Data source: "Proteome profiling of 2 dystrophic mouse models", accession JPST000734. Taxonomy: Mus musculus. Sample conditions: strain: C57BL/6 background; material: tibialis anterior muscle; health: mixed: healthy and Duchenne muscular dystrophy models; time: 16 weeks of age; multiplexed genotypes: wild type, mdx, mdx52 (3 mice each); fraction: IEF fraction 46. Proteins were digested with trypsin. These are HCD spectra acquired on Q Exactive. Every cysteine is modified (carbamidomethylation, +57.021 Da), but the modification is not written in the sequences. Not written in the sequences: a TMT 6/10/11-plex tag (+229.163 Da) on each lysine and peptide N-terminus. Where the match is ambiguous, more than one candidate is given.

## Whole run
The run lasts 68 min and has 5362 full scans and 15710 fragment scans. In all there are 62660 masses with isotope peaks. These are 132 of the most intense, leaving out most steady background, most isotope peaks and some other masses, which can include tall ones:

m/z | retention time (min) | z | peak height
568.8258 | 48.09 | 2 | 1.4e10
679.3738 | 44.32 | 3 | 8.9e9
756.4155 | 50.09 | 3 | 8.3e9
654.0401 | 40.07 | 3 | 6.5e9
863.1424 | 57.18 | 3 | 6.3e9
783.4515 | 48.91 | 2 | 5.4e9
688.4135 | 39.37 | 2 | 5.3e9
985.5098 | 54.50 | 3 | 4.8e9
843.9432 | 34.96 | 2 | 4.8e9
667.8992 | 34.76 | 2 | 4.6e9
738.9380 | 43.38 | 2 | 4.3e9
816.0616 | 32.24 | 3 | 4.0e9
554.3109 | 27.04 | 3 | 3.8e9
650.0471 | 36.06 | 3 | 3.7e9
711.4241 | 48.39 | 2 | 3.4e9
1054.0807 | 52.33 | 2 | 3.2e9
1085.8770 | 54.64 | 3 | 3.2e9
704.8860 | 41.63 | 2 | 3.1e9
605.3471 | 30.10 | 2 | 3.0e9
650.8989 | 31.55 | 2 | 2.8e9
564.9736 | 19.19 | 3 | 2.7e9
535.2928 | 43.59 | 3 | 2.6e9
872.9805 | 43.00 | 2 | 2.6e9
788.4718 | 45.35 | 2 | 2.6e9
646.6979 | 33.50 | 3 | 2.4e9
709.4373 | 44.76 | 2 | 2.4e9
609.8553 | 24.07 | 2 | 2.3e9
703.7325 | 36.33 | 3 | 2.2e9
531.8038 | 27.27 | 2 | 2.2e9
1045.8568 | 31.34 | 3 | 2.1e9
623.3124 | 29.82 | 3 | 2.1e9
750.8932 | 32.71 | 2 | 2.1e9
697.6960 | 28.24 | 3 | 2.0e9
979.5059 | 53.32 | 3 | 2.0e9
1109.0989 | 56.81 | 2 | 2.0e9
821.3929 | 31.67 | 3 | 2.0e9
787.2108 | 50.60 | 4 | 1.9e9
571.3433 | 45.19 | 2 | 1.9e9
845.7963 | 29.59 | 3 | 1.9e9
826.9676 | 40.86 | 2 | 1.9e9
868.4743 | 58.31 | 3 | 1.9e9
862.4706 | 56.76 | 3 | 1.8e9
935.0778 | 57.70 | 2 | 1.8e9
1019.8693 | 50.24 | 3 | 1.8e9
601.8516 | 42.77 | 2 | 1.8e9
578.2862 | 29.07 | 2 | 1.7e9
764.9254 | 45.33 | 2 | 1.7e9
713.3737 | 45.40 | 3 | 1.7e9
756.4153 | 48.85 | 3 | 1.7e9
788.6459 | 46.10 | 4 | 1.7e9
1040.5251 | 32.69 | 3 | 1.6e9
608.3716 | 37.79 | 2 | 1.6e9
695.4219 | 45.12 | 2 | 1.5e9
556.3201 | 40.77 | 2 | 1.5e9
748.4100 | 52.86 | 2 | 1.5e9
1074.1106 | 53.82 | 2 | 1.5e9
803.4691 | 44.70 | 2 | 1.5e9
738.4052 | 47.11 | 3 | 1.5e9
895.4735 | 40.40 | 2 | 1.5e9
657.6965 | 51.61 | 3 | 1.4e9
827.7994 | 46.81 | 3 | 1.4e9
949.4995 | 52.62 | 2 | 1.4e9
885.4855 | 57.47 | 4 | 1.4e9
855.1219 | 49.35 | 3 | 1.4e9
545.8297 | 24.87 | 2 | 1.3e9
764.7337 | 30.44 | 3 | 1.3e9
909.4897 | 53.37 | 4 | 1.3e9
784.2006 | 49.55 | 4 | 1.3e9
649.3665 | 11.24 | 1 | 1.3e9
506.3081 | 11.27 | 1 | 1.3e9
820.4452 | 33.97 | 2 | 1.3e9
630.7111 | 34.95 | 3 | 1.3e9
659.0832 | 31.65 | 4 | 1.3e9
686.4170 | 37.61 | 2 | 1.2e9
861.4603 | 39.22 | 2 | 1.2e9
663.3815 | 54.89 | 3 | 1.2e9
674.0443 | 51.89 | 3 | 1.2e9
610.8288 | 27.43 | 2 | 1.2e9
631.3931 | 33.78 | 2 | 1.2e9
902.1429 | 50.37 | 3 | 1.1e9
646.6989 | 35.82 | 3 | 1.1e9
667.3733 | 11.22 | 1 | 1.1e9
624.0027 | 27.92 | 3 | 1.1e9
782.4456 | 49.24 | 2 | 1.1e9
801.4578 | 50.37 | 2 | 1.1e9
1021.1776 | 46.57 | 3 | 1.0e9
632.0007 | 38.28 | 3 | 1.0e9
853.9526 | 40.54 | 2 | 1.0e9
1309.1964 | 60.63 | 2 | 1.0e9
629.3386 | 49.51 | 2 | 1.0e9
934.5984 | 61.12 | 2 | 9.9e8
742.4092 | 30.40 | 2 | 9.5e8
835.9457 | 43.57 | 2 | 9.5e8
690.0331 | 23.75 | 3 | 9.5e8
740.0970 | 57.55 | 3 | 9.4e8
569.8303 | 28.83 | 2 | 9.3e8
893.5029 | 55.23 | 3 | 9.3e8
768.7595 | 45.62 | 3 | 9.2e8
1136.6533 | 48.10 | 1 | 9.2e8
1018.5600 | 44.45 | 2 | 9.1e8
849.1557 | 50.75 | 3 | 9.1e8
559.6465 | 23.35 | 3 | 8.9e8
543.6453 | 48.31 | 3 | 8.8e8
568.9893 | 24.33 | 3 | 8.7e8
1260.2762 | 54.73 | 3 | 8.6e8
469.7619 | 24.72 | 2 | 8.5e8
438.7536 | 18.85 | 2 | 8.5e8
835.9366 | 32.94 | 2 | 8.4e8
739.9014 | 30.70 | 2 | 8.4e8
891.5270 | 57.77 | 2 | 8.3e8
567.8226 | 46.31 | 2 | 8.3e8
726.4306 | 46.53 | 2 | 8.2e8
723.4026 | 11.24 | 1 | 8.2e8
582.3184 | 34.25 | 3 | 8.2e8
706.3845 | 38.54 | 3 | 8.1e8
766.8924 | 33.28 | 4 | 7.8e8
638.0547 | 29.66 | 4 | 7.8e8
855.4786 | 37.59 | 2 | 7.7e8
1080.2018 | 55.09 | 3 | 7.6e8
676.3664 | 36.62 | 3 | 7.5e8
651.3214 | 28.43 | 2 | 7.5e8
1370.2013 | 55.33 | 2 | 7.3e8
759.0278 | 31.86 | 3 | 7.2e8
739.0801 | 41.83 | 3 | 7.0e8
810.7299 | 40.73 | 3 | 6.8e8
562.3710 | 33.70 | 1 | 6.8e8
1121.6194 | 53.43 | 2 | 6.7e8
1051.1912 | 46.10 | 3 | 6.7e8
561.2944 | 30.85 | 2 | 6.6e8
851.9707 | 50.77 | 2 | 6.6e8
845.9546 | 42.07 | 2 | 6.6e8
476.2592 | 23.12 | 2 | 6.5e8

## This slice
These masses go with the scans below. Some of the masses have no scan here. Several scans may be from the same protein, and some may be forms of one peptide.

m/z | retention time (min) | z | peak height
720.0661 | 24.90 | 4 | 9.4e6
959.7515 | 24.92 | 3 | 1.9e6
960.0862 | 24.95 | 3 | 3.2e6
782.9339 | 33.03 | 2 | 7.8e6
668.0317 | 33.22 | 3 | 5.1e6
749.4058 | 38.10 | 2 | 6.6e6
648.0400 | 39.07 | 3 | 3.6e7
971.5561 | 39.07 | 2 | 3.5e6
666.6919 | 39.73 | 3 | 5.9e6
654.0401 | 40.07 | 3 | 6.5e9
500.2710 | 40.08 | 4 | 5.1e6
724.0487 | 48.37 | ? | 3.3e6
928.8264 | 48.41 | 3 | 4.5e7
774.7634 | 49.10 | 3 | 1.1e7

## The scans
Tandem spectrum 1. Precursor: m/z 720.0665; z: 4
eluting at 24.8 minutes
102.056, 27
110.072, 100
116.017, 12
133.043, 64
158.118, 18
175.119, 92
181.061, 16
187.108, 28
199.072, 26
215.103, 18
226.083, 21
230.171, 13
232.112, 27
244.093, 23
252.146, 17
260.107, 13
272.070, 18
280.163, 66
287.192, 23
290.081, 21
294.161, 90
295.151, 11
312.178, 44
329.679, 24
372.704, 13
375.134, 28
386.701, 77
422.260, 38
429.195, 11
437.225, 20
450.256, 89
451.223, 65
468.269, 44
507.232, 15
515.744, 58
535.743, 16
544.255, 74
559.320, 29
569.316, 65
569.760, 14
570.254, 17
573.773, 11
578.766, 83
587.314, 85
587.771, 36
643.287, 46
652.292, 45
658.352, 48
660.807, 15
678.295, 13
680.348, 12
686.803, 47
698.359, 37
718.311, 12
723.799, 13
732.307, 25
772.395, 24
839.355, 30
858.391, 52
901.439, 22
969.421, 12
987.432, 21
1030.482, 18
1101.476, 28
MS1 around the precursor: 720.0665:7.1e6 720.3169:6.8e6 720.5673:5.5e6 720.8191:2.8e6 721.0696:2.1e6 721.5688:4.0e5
Peptide call: GYHANEEGSECVDVNECETGVHR
Match confidence: secure, 99%
Interpreted peaks:
102.056	immonium E
110.072	immonium H
133.043	immonium C(cam)
175.119	y1
187.108	int VD-28
215.103	int VD
226.083	int NE-18
230.171	intact tag
232.112	int CV-28
244.093	int NE
260.107	int CV
272.070	int EC-18
287.192	b1
290.081	int EC
294.161	b3^2
295.151	y2-17
312.178	y2
329.679	b4^2
375.134	int CVD
386.701	b5^2
422.260	a2
450.256	b2
451.223	b6^2
468.269	y4
507.232	b7-17^2
515.744	b7^2
535.743	b8-17^2
544.255	b8^2
559.320	a3
569.316	y5
578.766	b9-18^2
587.314	b3
587.771	b9^2
643.287	b10-18^2
652.292	b10^2
658.352	b4
680.348	y6-18
698.359	y6
723.799	b11-17^2
732.307	b11^2
772.395	b5
839.355	b13^2
858.391	y7
901.439	b6
969.421	y8-18
987.432	y8
1030.482	b7
1101.476	y9

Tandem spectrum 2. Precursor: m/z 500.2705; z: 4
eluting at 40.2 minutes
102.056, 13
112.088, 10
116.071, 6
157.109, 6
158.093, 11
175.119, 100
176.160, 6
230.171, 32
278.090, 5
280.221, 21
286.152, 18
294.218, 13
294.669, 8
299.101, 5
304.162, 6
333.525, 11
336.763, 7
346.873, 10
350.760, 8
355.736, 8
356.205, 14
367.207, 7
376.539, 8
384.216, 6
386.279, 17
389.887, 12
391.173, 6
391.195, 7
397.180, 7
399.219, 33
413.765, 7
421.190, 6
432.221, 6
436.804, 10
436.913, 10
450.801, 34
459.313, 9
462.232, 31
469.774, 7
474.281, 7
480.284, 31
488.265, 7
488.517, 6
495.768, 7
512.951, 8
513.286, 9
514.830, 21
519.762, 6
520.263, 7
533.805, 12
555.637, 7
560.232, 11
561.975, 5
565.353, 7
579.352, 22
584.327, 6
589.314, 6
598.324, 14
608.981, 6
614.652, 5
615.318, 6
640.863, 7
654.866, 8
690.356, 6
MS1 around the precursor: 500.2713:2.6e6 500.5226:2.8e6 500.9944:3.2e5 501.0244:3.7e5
Peptide call: KIAEQELLDASER with a calcium ion in place of two protons (+37.947 Da) (unlocalised)
Match confidence: probable, 90%
Interpreted peaks:
102.056	immonium E
112.088	immonium R-17
157.109	y1-18
158.093	y1-17
175.119	y1
230.171	intact tag
286.152	y2-18
294.218	b1^2
299.101	y5-18^2
304.162	y2
350.760	b2^2
386.279	b3^2
391.195	y3
421.190	y7^2
450.801	b4^2
462.232	y4
495.768	parent-18^4
514.830	b5^2
579.352	b6^2

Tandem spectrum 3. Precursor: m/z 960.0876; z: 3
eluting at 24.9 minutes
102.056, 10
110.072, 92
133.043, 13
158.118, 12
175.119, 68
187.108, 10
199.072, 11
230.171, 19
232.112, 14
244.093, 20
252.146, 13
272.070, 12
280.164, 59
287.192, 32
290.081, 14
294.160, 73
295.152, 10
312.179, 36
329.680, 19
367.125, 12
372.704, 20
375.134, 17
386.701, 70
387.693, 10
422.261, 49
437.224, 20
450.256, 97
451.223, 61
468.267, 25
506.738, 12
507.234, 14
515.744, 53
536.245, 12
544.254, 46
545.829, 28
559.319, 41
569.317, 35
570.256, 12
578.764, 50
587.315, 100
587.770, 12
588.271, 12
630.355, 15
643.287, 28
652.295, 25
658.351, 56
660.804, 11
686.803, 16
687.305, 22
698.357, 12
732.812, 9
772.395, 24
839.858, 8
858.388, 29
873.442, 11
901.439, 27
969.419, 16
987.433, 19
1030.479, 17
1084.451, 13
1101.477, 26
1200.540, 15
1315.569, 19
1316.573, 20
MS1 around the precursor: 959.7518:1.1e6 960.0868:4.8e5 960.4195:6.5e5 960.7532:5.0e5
Peptide call: GYHANEEGSECVDVNECETGVHR isolated at M+1
Match confidence: secure, 99%
Interpreted peaks:
102.056	immonium E
110.072	immonium H
133.043	immonium C(cam)
175.119	y1
230.171	intact tag
244.093	int NE
272.070	int EC-18
287.192	b1
290.081	int EC
294.160	b3^2
295.152	y2-17
312.179	y2
329.680	b4^2
375.134	int CVD
386.701	b5^2
422.261	a2
450.256	b2
451.223	b6^2
468.267	y4
506.738	b7-18^2
507.234	b7-17^2
515.744	b7^2
544.254	b8^2
559.319	a3
569.317	y5
578.764	b9-18^2
587.315	b3
587.770	b9^2
588.271	b9^2 M+1
630.355	a4
643.287	b10-18^2
652.295	b10^2
658.351	b4
698.357	y6
772.395	b5
858.388	y7
873.442	a6
901.439	b6
969.419	y8-18
987.433	y8
1030.479	b7
1084.451	y9-17
1101.477	y9
1200.540	y10
1315.569	y11
1316.573	y11 M+1

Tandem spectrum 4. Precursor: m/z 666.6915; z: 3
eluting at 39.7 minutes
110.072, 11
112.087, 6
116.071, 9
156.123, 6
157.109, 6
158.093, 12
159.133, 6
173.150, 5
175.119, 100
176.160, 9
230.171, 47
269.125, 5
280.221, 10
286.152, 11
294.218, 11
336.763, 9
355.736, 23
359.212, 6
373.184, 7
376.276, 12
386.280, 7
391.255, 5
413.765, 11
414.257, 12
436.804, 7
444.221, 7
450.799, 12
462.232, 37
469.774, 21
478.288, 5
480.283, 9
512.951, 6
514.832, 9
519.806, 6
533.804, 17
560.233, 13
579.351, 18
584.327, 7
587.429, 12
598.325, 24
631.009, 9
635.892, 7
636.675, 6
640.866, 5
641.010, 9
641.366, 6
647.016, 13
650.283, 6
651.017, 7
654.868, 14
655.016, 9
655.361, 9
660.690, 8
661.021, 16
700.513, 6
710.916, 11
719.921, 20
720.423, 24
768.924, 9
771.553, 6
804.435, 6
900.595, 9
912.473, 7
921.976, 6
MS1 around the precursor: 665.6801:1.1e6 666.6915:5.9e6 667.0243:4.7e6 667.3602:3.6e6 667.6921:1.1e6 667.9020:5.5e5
Same neutral mass as scan 2, in a different charge state and at about the same time. A modification may sit on another residue here, which would move the fragments between the two sites. Recurring here: that scan's b1^2, b3^2, b4^2, b5^2, y1 and y4.
Peptide call: KIAEQELLDASER with a calcium ion in place of two protons (+37.947 Da); the site is not settled
Match confidence: probable, 90%
Interpreted peaks:
112.087	immonium R-17
157.109	y1-18
158.093	y1-17
175.119	y1
230.171	intact tag
286.152	y2-18
294.218	b1^2
373.184	y3-18
386.280	b3^2
444.221	y4-18
450.799	b4^2
462.232	y4
514.832	b5^2
560.233	y5-17
587.429	b1
598.325	b6^2
654.868	b7^2
660.690	parent-18^3
661.021	parent-17^3
700.513	b2
768.924	b9^2
771.553	b3
804.435	b10^2
900.595	b4
912.473	b12^2

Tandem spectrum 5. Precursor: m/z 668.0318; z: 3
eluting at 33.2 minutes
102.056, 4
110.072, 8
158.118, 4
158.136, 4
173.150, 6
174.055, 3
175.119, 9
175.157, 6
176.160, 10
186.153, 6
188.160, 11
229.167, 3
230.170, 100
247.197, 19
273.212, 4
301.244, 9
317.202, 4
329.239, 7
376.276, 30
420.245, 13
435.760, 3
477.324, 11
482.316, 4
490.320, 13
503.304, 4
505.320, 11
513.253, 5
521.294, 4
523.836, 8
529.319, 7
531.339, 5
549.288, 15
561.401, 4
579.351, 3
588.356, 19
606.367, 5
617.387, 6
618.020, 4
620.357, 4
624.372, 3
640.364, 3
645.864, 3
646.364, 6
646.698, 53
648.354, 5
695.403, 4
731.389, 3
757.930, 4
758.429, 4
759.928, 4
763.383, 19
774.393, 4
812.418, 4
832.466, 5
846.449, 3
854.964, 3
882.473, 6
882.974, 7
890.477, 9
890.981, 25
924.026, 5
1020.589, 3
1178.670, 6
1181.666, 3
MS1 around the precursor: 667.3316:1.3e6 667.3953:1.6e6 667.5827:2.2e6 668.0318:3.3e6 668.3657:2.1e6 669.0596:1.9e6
Peptide call: W[Trp->Kynurenin]EVDEM[Oxidation]KETK
Match confidence: probable, 90%
Interpreted peaks:
102.056	immonium E
230.170	intact tag
376.276	y1
420.245	b1
477.324	y2
482.316	y4^2
521.294	a2
549.288	b2
588.356	y3-18
606.367	y3
620.357	y6^2
646.698	parent-64^3
648.354	b3
763.383	b4

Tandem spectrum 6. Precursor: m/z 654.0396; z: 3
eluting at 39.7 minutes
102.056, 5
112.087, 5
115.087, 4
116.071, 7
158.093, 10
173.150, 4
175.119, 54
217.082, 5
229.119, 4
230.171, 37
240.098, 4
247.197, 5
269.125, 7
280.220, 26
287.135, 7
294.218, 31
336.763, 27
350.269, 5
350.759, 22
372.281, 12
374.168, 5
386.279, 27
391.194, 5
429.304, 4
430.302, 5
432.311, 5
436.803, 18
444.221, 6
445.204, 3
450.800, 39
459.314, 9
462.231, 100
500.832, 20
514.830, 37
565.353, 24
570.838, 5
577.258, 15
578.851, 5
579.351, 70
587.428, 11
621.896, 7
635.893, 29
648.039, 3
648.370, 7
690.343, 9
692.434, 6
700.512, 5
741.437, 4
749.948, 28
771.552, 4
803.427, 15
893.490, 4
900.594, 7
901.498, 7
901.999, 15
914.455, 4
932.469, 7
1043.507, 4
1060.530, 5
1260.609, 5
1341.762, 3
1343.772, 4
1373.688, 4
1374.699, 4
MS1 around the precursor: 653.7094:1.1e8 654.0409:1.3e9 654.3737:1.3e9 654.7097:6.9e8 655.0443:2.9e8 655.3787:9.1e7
Relative to scan 4, the neutral mass is about 37.96 Da lighter. The peaks in common include scan 4's b2, b3, b3^2, b4, b4^2, b5^2, y1 and y4. Moved by the same mass, divided by the ion's charge: scan 4's b6^2 to 579.351, b7^2 to 635.893, b9^2 to 749.948.
Peptide call: KIAEQELLDASER
Match confidence: probable, 90%
Interpreted peaks:
102.056	immonium E
112.087	immonium R-17
158.093	y1-17
175.119	y1
217.082	int SE
229.119	int LD
230.171	intact tag
287.135	y2-17
294.218	b1^2
350.759	b2^2
374.168	y3-17
386.279	b3^2
391.194	y3
444.221	y4-18
445.204	y4-17
450.800	b4^2
462.231	y4
514.830	b5^2
570.838	b6-17^2
577.258	y5
579.351	b6^2
587.428	b1
635.893	b7^2
648.039	parent-18^3
648.370	parent-17^3
690.343	y6
692.434	b8^2
700.512	b2
741.437	b9-17^2
749.948	b9^2
771.552	b3
803.427	y7
900.594	b4
914.455	y8-18
932.469	y8
1043.507	y9-17
1060.530	y9
1260.609	y11
1373.688	y12
1374.699	y12 M+1

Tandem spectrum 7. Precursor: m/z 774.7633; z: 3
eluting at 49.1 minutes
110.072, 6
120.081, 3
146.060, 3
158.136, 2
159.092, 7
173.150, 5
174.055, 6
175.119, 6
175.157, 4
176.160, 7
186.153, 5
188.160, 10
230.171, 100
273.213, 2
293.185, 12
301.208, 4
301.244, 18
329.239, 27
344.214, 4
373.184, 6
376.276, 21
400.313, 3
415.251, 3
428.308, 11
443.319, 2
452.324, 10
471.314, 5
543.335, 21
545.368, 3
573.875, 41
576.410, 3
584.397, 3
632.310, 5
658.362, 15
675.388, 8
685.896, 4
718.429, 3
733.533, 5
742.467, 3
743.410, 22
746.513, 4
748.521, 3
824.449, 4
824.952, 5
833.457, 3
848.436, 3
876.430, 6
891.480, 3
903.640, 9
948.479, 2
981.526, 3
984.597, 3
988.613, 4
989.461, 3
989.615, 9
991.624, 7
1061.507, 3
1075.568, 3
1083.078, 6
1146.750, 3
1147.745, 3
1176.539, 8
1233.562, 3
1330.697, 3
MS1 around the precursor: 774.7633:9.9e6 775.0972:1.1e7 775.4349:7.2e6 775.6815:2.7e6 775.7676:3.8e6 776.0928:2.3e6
Peptide call: VVDDW[Dioxidation]ANDGWGLKK
Match confidence: probable, 90%
Interpreted peaks:
159.092	immonium W
230.171	intact tag
301.244	a1
329.239	b1
376.276	y1
400.313	a2
428.308	b2
452.324	y4^2
543.335	b3
545.368	y5^2
573.875	y6^2
658.362	b4
733.533	y2
824.449	y10-17^2
824.952	y10-17^2 M+1
848.436	a5
876.430	b5
903.640	y4
1061.507	b7
1146.750	y6
1147.745	y6 M+1
1176.539	b8
1233.562	b9

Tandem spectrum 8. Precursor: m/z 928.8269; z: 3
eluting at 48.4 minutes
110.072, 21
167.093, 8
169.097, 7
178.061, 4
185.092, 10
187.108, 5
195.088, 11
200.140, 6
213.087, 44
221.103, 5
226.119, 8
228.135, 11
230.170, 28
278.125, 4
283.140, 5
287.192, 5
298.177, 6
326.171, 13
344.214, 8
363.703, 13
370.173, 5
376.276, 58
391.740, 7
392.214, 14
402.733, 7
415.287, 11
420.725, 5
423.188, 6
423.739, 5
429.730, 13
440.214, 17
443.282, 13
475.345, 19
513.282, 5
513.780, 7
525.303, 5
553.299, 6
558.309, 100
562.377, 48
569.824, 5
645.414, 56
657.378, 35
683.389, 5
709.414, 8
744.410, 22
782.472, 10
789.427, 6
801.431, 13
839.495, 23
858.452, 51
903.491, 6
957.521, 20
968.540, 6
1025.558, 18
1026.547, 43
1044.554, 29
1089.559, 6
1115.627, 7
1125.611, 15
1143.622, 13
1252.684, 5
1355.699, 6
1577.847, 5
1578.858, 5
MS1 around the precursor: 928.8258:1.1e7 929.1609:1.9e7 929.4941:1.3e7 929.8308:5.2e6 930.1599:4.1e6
Peptide call: GGVDVSGGVSVPDINLGEGHM[Oxidation]SVK
Match confidence: secure, 99%
Interpreted peaks:
110.072	immonium H
167.093	int GH-28
169.097	int VS-18
185.092	int PD-28
187.108	int VS
195.088	int GH
200.140	int IN-28
213.087	int PD
228.135	int IN
230.170	intact tag
287.192	b1
326.171	int PDI
344.214	b2
376.276	y1
391.740	y5-64^2
415.287	a3
423.739	y5^2
440.214	int PDIN
443.282	b3
475.345	y2
553.299	int PDINL
558.309	b4
562.377	y3
645.414	y4-64
657.378	b5
709.414	y4
744.410	b6
782.472	y5-64
801.431	b7
839.495	y6-64
858.452	b8
903.491	y6
957.521	b9
968.540	y7-64
1025.558	y8-64
1026.547	b10-18
1044.554	b10
1089.559	y8
1115.627	a11
1125.611	b11-18
1143.622	b11
1252.684	y10-64
1355.699	b13
1577.847	y13-64
1578.858	y13-64 M+1

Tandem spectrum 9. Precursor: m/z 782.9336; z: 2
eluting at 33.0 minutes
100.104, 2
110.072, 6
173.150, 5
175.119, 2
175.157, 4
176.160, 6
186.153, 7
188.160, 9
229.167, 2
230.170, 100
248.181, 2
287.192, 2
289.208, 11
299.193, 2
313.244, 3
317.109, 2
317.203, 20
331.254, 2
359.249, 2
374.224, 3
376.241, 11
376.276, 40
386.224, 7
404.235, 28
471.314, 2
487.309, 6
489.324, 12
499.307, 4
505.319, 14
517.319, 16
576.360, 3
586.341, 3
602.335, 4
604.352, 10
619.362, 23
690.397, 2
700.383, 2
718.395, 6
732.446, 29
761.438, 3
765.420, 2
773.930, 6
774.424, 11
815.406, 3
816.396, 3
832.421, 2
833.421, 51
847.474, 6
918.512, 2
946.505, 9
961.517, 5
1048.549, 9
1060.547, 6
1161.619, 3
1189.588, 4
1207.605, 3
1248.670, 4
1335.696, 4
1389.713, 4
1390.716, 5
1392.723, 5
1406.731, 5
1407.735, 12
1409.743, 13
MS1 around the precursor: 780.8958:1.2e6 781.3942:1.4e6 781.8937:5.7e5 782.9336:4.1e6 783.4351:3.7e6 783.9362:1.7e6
Peptide call: SSLSNDINEK
Match confidence: secure, 99%
Interpreted peaks:
230.170	intact tag
289.208	a1
317.109	int SND
317.203	b1
359.249	y1-17
376.241	a2
376.276	y1
386.224	b2-18
404.235	b2
487.309	y2-18
489.324	a3
499.307	b3-18
505.319	y2
517.319	b3
576.360	a4
586.341	b4-18
602.335	y3-17
604.352	b4
619.362	y3
690.397	a5
700.383	b5-18
718.395	b5
732.446	y4
773.930	parent-18^2
774.424	parent-17^2
815.406	b6-18
816.396	b6-17
833.421	b6
847.474	y5
918.512	a7
946.505	b7
961.517	y6
1048.549	y7
1060.547	b8
1189.588	b9
1248.670	y9

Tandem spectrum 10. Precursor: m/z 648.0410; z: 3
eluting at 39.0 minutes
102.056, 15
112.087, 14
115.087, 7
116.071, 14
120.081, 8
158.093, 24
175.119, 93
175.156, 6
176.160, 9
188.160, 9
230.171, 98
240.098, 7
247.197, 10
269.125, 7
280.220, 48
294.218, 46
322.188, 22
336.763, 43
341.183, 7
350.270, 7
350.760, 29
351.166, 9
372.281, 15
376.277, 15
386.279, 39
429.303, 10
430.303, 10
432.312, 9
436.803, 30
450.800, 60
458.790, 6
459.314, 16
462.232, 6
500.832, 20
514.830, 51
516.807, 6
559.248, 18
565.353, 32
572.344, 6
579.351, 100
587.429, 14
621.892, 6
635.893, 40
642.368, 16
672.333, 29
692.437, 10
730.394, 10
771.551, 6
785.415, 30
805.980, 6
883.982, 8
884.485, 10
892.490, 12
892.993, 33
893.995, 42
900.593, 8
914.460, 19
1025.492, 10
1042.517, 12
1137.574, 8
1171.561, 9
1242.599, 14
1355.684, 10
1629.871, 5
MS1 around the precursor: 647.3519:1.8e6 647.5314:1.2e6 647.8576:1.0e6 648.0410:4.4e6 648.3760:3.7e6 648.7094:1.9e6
Against scan 6, the neutral mass is about 18.00 Da lighter. Shared peaks include scan 6's b4, b4^2, b5^2, b6^2, b7^2, b8^2, y1 and y4. Moved by the same mass: that scan's y5 to 559.248, y6 to 672.333, y7 to 785.415, y8 to 914.460, y9 to 1042.517.
Peptide call: KIAEQELLD[Dehydrated]ASER
Match confidence: probable, 85%
Interpreted peaks:
102.056	immonium E
112.087	immonium R-17
158.093	y1-17
175.119	y1
230.171	intact tag
294.218	b1^2
350.760	b2^2
386.279	b3^2
450.800	b4^2
462.232	y4
514.830	b5^2
559.248	y5
579.351	b6^2
587.429	b1
635.893	b7^2
642.368	parent-17^3
672.333	y6
692.437	b8^2
771.551	b3
785.415	y7
900.593	b4
914.460	y8
1025.492	y9-17
1042.517	y9
1171.561	y10
1242.599	y11
1355.684	y12

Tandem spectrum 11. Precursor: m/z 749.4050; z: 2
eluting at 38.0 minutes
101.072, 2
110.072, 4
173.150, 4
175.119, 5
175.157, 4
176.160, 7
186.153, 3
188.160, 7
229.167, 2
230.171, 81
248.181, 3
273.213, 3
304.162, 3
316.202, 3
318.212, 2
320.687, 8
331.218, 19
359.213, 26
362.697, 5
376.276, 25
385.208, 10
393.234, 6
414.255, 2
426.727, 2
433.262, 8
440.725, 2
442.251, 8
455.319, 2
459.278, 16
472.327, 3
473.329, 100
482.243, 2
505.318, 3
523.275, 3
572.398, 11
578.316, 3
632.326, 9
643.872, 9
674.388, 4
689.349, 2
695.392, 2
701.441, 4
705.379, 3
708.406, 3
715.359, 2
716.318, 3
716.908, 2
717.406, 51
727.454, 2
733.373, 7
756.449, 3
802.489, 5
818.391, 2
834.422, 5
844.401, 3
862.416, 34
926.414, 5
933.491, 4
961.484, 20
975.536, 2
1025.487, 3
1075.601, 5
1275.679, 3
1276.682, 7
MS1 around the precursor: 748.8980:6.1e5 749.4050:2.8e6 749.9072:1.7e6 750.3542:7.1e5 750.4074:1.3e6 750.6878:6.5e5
Peptide call: EM[Oxidation]W[Trp->Kynurenin]TEVPK
Match confidence: probable, 90%
Interpreted peaks:
230.171	intact tag
331.218	a1
359.213	b1
376.276	y1
393.234	y5-17^2
442.251	b2-64
455.319	y2-18
473.329	y2
572.398	y3
632.326	b3-64
701.441	y4
717.406	parent-64^2
733.373	b4-64
802.489	y5
862.416	b5-64
926.414	b5
961.484	b6-64
975.536	y6-17
1025.487	b6
1075.601	y7-64

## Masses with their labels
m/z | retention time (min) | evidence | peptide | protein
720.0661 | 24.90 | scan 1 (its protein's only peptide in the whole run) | GYHANEEGSECVDVNECETGVHR | Fbln2 (rests on one peptide)
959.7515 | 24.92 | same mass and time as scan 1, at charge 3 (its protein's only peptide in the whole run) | GYHANEEGSECVDVNECETGVHR | Fbln2 (rests on one peptide)
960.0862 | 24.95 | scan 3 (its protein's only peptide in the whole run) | GYHANEEGSECVDVNECETGVHR isolated at M+1 | Fbln2 (rests on one peptide)
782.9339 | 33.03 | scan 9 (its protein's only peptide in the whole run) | SSLSNDINEK | Uaca (rests on one peptide)
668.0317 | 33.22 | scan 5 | W[Trp->Kynurenin]EVDEM[Oxidation]KETK | Canx
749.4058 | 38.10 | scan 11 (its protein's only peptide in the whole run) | EM[Oxidation]W[Trp->Kynurenin]TEVPK | Snrpd2 (rests on one peptide)
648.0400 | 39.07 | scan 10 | KIAEQELLD[Dehydrated]ASER | Myh1 (or a close relative)
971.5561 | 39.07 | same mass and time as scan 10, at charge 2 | KIAEQELLD[Dehydrated]ASER | Myh1 (or a close relative)
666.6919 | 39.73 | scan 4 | KIAEQELLDASER plus a calcium ion in place of two protons (+37.947 Da), site not determined | Myh1 (or a close relative)
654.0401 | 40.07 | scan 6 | KIAEQELLDASER | Myh1 (or a close relative)
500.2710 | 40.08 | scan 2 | KIAEQELLDASER and a calcium ion in place of two protons (+37.947 Da), position not fixed by the fragments | Myh1 (or a close relative)
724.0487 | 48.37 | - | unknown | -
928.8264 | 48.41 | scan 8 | GGVDVSGGVSVPDINLGEGHM[Oxidation]SVK | Ahnak
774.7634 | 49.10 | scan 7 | VVDDW[Dioxidation]ANDGWGLKK | Canx

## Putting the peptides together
- Scans 5 and 7: 2 peptides of Calnexin (Canx, P35564). These scans cover residues 105-114 and 447-460 of its 591 residues.